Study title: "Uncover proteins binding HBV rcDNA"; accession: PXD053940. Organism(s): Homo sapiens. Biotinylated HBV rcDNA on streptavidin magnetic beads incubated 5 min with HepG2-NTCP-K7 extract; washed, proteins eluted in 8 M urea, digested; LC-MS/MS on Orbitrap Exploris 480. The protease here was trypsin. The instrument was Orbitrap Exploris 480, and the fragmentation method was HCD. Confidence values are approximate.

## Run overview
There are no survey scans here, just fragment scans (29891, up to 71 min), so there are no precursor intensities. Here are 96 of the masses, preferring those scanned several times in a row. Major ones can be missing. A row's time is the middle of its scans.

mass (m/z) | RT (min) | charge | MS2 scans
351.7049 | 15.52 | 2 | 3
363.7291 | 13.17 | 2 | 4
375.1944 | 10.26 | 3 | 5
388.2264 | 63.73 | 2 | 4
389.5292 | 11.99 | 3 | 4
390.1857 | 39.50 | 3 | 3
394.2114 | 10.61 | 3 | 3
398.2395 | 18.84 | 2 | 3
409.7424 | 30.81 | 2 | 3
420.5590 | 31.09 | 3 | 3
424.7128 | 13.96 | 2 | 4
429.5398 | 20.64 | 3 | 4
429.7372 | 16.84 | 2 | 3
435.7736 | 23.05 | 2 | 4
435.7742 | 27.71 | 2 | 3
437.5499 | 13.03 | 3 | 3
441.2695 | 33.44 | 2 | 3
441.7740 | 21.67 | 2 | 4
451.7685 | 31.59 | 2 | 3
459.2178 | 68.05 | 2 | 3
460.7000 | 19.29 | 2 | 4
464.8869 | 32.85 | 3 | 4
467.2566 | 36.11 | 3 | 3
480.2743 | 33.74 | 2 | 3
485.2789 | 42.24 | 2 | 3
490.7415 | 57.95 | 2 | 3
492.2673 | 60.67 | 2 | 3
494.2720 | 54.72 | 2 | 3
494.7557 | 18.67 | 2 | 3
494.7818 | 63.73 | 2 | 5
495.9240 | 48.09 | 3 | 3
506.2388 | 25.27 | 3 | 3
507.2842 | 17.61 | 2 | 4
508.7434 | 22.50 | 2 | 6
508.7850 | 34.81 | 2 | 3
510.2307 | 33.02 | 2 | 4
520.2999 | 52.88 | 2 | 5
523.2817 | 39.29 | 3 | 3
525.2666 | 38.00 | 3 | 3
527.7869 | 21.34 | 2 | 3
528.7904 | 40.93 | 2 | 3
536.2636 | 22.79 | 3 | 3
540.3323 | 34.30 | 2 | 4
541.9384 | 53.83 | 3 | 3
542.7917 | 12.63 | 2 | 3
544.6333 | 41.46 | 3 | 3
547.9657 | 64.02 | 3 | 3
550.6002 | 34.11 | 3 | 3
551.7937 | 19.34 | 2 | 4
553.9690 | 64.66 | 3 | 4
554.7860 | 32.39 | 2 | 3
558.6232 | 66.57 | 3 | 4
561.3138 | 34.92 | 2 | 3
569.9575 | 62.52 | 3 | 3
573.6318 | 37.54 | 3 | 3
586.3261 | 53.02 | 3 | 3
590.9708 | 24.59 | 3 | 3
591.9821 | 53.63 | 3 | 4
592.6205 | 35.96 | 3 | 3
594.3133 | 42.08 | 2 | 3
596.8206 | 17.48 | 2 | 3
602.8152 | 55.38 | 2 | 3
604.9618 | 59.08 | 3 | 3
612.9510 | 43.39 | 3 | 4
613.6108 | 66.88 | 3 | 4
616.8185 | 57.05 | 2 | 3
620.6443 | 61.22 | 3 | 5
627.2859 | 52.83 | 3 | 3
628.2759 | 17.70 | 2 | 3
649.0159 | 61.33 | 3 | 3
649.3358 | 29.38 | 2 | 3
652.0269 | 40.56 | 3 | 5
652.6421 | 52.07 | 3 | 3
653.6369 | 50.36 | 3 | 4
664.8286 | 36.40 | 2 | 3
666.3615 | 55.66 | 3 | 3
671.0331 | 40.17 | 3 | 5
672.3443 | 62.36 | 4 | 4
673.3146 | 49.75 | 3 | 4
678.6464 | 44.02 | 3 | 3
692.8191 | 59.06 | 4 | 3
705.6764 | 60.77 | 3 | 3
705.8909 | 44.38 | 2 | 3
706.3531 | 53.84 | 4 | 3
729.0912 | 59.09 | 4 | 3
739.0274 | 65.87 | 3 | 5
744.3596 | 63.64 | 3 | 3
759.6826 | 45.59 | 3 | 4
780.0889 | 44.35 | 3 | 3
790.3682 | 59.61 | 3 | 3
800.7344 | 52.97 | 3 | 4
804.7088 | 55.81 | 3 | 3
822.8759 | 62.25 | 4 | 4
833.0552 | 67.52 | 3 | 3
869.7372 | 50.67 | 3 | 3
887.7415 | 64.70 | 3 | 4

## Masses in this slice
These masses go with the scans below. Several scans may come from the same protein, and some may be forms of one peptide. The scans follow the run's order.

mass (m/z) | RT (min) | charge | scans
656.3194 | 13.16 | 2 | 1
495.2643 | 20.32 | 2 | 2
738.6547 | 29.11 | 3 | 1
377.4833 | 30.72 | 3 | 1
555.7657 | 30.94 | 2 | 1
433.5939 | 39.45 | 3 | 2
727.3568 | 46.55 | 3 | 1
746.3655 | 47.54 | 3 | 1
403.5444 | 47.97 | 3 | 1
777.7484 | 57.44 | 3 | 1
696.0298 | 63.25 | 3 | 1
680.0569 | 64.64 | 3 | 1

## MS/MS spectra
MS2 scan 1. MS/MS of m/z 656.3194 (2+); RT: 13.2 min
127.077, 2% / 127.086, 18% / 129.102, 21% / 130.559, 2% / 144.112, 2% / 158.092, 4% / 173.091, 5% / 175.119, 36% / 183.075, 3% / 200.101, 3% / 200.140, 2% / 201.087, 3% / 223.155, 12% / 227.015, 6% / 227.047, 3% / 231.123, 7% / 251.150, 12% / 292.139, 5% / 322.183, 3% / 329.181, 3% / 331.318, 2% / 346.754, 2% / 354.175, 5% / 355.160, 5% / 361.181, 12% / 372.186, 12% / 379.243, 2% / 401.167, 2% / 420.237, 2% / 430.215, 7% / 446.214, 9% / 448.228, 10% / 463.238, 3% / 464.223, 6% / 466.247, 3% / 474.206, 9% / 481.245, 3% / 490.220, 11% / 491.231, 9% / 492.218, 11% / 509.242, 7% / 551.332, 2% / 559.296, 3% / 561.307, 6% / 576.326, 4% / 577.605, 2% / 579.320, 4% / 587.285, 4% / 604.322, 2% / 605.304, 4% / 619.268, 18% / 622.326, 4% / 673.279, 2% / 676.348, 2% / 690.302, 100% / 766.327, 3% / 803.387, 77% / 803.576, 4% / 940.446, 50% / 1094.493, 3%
Proposed peptide: EAK(carb)HIAEEADR (very likely, 90%)
Peak annotations:
mz,ion
690.302,y6
803.387,y7
940.446,y8
175.119,y1
619.268,y5
361.181,y3
223.155,internal-HI-CO
251.150,internal-HI
372.186,b3
490.220,y4
492.218,b4-NH3
491.231,b4-H2O
509.242,b4
173.091,a2
355.160,b3-NH3
354.175,b3-H2O
605.304,b5-NH3
158.092,y1-NH3
622.326,b5
201.087,b2
183.075,b2-H2O
322.183,internal-HIA
673.279,y6-NH3
604.322,b5-H2O
401.167,internal-AEEA

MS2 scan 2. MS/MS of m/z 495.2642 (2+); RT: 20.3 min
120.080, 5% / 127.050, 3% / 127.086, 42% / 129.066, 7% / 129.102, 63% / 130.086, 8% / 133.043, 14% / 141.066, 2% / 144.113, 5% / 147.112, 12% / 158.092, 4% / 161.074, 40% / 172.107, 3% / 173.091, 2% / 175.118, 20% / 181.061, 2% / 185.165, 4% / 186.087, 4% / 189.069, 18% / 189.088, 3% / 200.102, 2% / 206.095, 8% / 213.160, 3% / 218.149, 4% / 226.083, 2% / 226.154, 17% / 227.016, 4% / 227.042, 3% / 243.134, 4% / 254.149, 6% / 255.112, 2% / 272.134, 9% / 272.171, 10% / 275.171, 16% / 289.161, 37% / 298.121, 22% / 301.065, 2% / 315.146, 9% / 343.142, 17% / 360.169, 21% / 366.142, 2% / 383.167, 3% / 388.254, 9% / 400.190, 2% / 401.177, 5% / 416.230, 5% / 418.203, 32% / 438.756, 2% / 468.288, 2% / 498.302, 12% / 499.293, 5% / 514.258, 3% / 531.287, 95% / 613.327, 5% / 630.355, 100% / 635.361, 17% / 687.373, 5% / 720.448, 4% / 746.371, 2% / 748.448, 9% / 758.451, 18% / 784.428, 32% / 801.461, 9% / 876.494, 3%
Proposed peptide: GMK(carb)VIENR (very likely, 85%) or something else (long shot, 15%)
Peak annotations:
mz,ion
630.355,y5
531.287,y4
161.074,a2
289.161,y2
784.428,y6-NH3
418.203,y3
360.169,b3
175.118,y1
189.069,b2
343.142,b3-NH3
272.134,y2-NH3
801.461,y6
613.327,y5-NH3
401.177,y3-NH3
158.092,y1-NH3
243.134,internal-IE
185.165,internal-VI-CO
514.258,y4-NH3
213.160,internal-VI
400.190,y3-H2O

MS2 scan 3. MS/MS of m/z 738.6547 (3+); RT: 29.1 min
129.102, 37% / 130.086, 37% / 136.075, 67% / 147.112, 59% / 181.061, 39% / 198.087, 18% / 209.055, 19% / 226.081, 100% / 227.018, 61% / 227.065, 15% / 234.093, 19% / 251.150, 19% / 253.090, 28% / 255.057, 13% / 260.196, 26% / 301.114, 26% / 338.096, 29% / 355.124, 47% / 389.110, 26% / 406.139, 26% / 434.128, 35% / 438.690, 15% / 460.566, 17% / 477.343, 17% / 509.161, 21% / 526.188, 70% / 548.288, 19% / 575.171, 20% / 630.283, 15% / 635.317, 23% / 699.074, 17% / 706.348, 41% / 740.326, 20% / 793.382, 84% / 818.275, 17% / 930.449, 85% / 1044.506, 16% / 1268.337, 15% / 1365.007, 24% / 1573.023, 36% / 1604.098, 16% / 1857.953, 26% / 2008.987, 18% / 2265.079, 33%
Proposed peptide: (pyro)-QNENGEYTDHLHSASC(cam)QIK (near certain, 99%)
Peak annotations:
mz,ion
226.081,b2
930.449,y8
793.382,y7
526.188,b5
136.075,imm Y
147.112,y1
355.124,b3
706.348,y6
129.102,y1-H2O
130.086,y1-NH3
338.096,b3-NH3
253.090,internal-DH
301.114,internal-ENG
260.196,y2
406.139,internal-SASC(cam)
635.317,y5
509.161,b5-NH3
548.288,y4
209.055,b2-NH3
251.150,internal-HL
198.087,a2

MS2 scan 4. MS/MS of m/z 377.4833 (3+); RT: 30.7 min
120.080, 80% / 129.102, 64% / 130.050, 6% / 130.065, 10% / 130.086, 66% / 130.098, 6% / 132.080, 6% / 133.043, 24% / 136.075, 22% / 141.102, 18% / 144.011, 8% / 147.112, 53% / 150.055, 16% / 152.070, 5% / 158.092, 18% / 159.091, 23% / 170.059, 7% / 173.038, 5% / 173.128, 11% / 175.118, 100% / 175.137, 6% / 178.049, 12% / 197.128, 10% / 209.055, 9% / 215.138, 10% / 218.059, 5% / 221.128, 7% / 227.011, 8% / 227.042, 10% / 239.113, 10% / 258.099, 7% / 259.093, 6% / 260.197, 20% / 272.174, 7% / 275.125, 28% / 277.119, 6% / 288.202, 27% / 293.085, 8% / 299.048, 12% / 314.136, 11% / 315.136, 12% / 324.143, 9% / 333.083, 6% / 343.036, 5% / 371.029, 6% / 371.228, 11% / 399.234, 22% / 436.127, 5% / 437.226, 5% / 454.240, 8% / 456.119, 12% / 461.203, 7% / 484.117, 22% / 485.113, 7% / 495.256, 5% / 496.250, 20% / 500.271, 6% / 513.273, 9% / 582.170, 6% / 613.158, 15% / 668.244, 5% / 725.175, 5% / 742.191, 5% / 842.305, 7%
Proposed peptide: C(cam)GDLEEELK, carrying a calcium ion in place of two protons (+37.947 Da) at an undetermined site (very likely, 90%)
Peak annotations:
mz,ion
130.086,y1-NH3
129.102,y1-H2O
147.112,y1
133.043,a1
484.117,b4
260.197,y2
613.158,b5
456.119,a4
371.228,y3-H2O
500.271,y4-H2O
371.029,b3
742.191,b6
218.059,b2
343.036,a3

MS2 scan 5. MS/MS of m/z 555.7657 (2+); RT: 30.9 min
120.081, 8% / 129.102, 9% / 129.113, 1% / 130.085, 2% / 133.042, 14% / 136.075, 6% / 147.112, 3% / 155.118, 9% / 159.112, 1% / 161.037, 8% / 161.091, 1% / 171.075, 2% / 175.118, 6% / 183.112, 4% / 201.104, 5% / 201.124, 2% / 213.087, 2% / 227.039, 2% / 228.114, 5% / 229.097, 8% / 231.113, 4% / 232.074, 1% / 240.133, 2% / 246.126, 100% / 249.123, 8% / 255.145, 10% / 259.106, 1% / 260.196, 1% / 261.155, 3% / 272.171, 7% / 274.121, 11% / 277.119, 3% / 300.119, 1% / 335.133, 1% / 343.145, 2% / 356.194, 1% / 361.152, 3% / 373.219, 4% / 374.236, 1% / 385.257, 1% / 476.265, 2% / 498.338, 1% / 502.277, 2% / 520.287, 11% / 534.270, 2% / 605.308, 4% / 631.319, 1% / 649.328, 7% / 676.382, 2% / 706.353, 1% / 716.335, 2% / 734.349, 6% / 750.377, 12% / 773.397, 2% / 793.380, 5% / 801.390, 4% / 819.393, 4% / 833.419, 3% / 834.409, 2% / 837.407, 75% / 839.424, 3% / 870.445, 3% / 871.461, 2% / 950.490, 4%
Proposed peptide: C(cam)ISTEFTPR (near certain, 99%)
Peak annotations:
mz,ion
246.126,a2
837.407,y7
133.042,a1
750.377,y6
520.287,y4
274.121,b2
255.145,y2-NH3
249.123,internal-FT
120.081,imm F
649.328,y5
272.171,y2
175.118,y1
950.490,y8
819.393,y7-H2O
231.113,internal-FT-H2O
183.112,internal-IS-H2O
373.219,y3
277.119,internal-EF
361.152,b3
201.124,internal-IS
343.145,b3-H2O
502.277,y4-H2O
356.194,y3-NH3
259.106,internal-EF-H2O
129.113,imm R
631.319,y5-H2O

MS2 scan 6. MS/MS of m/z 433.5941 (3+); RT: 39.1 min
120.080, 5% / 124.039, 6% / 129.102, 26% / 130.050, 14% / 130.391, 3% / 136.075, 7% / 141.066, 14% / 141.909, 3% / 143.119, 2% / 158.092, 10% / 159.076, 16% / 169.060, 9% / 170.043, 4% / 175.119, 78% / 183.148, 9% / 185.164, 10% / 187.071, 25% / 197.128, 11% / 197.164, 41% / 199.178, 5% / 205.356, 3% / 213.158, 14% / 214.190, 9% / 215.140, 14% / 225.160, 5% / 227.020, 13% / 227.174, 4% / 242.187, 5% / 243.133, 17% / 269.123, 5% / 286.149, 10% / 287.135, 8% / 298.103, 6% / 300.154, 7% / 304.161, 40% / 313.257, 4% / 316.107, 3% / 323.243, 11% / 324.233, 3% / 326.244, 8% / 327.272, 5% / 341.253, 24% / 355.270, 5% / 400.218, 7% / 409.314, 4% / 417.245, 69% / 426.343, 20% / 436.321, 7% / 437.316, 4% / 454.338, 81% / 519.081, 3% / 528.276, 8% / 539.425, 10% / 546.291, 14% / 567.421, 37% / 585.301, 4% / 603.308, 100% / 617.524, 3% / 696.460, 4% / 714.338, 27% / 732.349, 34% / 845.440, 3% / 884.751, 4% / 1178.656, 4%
Proposed peptide: KLVILEGELER (near certain, 99%)
Peak annotations:
mz,ion
603.308,y5
454.338,b4
175.119,y1
417.245,y3
304.161,y2
567.421,b5
732.349,y6
714.338,y6-H2O
187.071,internal-EG
341.253,b3
426.343,a4
243.133,internal-LE
159.076,internal-EG-CO
546.291,y4
213.158,internal-LV
215.140,internal-LE-CO
323.243,b3-H2O
158.092,y1-NH3
185.164,internal-LV-CO
539.425,a5
286.149,y2-H2O
169.060,internal-EG-H2O
214.190,a2
287.135,y2-NH3
528.276,y4-H2O
326.244,internal-LVI
300.154,internal-LEG
400.218,y3-NH3
199.178,internal-IL-CO
242.187,b2
225.160,b2-NH3
437.316,b4-NH3
227.174,internal-IL
313.257,a3
585.301,y5-H2O
696.460,b6
845.440,y7

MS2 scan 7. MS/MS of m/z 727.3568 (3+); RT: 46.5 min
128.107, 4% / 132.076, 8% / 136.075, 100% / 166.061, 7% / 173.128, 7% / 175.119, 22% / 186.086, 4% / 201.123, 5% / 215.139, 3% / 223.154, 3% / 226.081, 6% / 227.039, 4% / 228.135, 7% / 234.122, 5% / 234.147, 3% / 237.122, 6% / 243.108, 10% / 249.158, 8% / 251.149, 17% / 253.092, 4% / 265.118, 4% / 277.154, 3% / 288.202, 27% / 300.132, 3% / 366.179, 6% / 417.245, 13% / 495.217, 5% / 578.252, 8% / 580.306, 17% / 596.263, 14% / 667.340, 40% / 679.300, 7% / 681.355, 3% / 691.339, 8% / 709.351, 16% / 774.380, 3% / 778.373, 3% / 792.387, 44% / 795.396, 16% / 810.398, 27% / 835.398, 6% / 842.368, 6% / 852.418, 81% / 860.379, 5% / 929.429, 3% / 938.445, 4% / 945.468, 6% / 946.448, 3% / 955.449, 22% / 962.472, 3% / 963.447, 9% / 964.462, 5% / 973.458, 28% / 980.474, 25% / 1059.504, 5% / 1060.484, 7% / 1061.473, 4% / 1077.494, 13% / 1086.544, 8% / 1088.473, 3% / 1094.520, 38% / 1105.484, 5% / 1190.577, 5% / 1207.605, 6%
Proposed peptide: LHDETLTYLNQGQSYEIR (near certain, 99%)
Peak annotations:
mz,ion
136.075,imm Y
852.418,y7
792.387,b7-H2O
667.340,y5
1094.520,y9
973.458,b8
288.202,y2
810.398,b7
980.474,y8
175.119,y1
955.449,b8-H2O
251.149,b2
580.306,y4
795.396,y6
709.351,b6
596.263,b5
1077.494,y9-NH3
417.245,y3
243.108,internal-NQ
963.447,y8-NH3
578.252,b5-H2O
1086.544,b9
691.339,b6-H2O
249.158,internal-YL-CO
228.135,internal-LN
366.179,b3
945.468,a8
835.398,y7-NH3
1207.605,y10
237.122,internal-TY-CO
495.217,b4
1190.577,y10-NH3
253.092,internal-HD
186.086,internal-QG
265.118,internal-TY
681.355,a6
223.154,a2
778.373,y6-NH3
962.472,y8-H2O
277.154,internal-YL
300.132,internal-NQG
215.139,internal-TL

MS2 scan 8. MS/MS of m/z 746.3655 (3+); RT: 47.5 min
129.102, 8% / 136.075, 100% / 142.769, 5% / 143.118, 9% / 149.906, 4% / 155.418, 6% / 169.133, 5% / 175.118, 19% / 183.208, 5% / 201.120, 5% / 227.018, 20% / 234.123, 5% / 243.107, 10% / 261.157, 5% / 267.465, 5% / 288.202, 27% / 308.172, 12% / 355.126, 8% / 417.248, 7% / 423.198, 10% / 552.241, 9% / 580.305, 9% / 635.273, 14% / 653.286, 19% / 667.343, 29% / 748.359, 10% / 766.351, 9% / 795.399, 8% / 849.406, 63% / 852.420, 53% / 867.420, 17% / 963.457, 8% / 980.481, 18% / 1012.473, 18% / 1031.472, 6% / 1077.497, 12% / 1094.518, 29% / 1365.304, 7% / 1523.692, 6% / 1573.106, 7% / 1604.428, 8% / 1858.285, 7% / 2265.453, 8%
Against scan 7, the neutral mass is about 57.03 Da heavier. The peaks in common include that scan's y2, y3, y4, y5, y6, y7, y8 and y9. Shifted by that mass: scan 7's b2 to 308.172, b3 to 423.198, b4 to 552.241, b5 to 653.286, b7 to 867.420.
Proposed peptide: (cam)-LHDETLTYLNQGQSYEIR (likely, 70%) or something else (long shot, 30%)
Peak annotations:
mz,ion
136.075,imm Y
849.406,b7-H2O
852.420,y7
1094.518,y9
667.343,y5
288.202,y2
175.118,y1
653.286,b5
980.481,y8
1012.473,b8-H2O
867.420,b7
635.273,b5-H2O
1077.497,y9-NH3
308.172,b2
243.107,internal-NQ
748.359,b6-H2O
423.198,b3
552.241,b4
143.118,a1
580.305,y4
795.399,y6
963.457,y8-NH3
417.248,y3

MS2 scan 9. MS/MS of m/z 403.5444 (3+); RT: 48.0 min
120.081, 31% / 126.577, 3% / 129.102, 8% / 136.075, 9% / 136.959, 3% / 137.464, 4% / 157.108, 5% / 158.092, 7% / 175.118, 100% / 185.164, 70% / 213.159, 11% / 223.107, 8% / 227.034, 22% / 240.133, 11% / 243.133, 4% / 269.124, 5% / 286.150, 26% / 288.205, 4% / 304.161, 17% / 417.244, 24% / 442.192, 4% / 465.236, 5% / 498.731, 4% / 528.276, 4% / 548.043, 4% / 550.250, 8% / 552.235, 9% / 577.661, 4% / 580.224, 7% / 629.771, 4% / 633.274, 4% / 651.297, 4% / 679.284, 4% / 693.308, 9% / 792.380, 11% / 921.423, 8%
Relative to scan 6, the neutral mass is about 90.15 Da lighter. Recurring here: that scan's y1, y2 and y3.
Proposed peptide: LVILEGELER with a calcium ion in place of two protons (+37.947 Da); the site is not settled (very likely, 90%)
Peak annotations:
mz,ion
175.118,y1
185.164,a2
286.150,y2-H2O
417.244,y3
304.161,y2
792.380,b7
213.159,b2
158.092,y1-NH3
157.108,y1-H2O
442.192,y7²⁺
498.731,y8²⁺
243.133,internal-EL
528.276,y4-H2O

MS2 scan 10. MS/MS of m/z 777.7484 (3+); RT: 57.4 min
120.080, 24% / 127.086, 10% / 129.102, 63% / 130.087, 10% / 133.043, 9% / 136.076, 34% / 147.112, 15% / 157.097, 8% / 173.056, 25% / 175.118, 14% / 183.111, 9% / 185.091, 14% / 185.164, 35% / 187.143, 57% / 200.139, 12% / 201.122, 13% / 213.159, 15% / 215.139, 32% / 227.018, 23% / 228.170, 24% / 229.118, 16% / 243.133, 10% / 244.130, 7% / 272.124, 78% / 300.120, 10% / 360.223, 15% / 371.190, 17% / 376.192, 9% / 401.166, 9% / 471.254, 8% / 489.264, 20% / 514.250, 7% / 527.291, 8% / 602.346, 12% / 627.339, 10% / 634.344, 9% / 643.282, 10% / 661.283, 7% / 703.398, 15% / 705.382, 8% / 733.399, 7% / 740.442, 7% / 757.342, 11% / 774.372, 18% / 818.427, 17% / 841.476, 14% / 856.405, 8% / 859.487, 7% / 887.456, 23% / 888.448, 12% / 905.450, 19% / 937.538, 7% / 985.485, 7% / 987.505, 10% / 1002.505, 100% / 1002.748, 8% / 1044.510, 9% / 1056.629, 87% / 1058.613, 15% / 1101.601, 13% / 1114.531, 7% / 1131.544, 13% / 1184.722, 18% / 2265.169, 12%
Proposed peptide: TLTGK(carb)TITLEVEPSDTIENVK (very likely, 85%) or something else (long shot, 15%)
Peak annotations:
mz,ion
1002.505,y9
129.102,y1-H2O
187.143,a2
215.139,b2
228.170,y2-H2O
887.456,y8-H2O
489.264,y4
905.450,y8
818.427,y7
703.398,y6
147.112,y1
360.223,y3
841.476,b8-H2O
1131.544,y10
1101.601,b10
602.346,y5
130.087,y1-NH3
627.339,b6-H2O
300.120,internal-PSD
401.166,internal-PSDT
527.291,b5-NH3
705.382,b13-NH3²⁺
471.254,y4-H2O
514.250,internal-PSDTI
859.487,b8
985.485,y9-NH3
740.442,b7-H2O
1114.531,y10-NH3

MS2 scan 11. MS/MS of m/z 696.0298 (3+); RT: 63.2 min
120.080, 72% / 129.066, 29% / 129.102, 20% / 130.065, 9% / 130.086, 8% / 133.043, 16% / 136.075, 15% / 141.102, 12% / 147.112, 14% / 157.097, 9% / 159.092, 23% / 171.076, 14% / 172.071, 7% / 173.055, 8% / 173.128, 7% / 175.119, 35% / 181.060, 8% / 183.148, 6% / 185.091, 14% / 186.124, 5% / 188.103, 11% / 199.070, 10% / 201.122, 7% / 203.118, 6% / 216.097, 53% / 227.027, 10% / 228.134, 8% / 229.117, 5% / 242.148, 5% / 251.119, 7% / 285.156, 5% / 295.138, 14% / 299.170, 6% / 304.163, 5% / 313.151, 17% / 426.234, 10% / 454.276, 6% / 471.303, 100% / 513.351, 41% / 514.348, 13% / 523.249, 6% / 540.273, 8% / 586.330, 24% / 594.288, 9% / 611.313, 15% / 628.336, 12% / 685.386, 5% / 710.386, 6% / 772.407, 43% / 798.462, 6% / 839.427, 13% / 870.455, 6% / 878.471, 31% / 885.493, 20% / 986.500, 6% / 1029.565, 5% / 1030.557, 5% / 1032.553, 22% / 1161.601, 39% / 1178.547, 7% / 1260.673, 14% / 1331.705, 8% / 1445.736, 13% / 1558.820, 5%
Proposed peptide: TNPSQLNAVEFLWDPAKR (near certain, 99%)
Peak annotations:
mz,ion
471.303,y4
120.080,imm F
216.097,b2
772.407,y6
1161.601,y9
175.119,y1
586.330,y5
159.092,imm W
1032.553,y8
885.493,y7
313.151,b3
611.313,internal-PSQLNA
295.138,b3-H2O
1260.673,y10
185.091,internal-PS
188.103,a2
426.234,internal-PSQL
199.070,b2-NH3
157.097,internal-PS-CO
1331.705,y11
228.134,internal-LN
540.273,internal-PSQLN
201.122,internal-VE-CO
454.276,y4-NH3
299.170,internal-LNA
242.148,internal-QL
285.156,a3
1558.820,y13
229.117,internal-VE

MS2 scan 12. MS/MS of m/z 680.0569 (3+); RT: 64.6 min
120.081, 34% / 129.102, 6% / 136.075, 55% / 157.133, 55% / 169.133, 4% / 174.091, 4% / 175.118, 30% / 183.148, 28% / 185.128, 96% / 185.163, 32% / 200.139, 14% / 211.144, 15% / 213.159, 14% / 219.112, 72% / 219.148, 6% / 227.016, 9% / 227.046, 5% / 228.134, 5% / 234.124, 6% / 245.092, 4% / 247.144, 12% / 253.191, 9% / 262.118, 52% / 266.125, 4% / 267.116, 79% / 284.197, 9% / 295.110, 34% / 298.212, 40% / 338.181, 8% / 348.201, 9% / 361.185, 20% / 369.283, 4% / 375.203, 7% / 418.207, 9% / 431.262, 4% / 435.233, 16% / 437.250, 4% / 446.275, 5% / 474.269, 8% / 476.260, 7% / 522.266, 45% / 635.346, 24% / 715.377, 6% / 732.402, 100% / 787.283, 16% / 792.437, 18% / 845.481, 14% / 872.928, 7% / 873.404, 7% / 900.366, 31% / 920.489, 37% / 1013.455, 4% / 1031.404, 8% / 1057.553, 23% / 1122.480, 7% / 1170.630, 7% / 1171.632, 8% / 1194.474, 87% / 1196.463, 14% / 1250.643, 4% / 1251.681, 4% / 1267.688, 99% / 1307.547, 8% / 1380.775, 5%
Proposed peptide: LALVFNIPLHQINQVYR (near certain, 99%)
Peak annotations:
mz,ion
1267.688,y10
185.128,b2
157.133,a2
136.075,imm Y
298.212,b3
920.489,y7
120.081,imm F
175.118,y1
1057.553,y8
361.185,internal-VFN
792.437,y6
284.197,internal-ALV
348.201,internal-PLH
338.181,y2
1171.632,y9 isotope
474.269,internal-LVFN
1170.630,y9
476.260,internal-PLHQ
375.203,internal-FNI
1380.775,y11
431.262,internal-ALVF
437.250,y3

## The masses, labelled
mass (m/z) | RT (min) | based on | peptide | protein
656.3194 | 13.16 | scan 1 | EAK(carb)HIAEEADR | TPM4 (or a close relative)
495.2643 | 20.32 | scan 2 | GMK(carb)VIENR | TPM4 (or a close relative)
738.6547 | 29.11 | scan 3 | (pyro)-QNENGEYTDHLHSASC(cam)QIK | UBP1
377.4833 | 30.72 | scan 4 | C(cam)GDLEEELK plus a calcium ion in place of two protons (+37.947 Da), site not determined | TPM4 (or a close relative)
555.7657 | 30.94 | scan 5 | C(cam)ISTEFTPR | UBP1 (or a close relative)
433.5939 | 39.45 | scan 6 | KLVILEGELER | TPM4 (or a close relative)
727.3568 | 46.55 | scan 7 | LHDETLTYLNQGQSYEIR | UBP1 (or a close relative)
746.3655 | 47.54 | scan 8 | (cam)-LHDETLTYLNQGQSYEIR (uncertain) | UBP1 (or a close relative), if the peptide is right
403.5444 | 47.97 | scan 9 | LVILEGELER and a calcium ion in place of two protons (+37.947 Da), position not fixed by the fragments | TPM4 (or a close relative)
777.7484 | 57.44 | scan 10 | TLTGK(carb)TITLEVEPSDTIENVK | UBA52 (or a close relative)
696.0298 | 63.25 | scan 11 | TNPSQLNAVEFLWDPAKR | UBP1
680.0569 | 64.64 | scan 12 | LALVFNIPLHQINQVYR | UBP1

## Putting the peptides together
- Scans 1, 2, 4, 6 and 9: 5 peptides of Tropomyosin alpha-4 chain (TPM4, P67936). These scans cover residues 90-97, 114-124, 132-142 and 154-162 of its 248 residues. Each could also come from a close relative.
- Scans 3, 5, 7, 11 and 12: 5 peptides of Upstream-binding protein 1 (UBP1, Q9NZI7). These scans cover residues 78-95, 162-179, 188-196, 215-233 and 482-498 of its 540 residues. 2 of the peptides could also come from a close relative. Scan 8 may belong here too.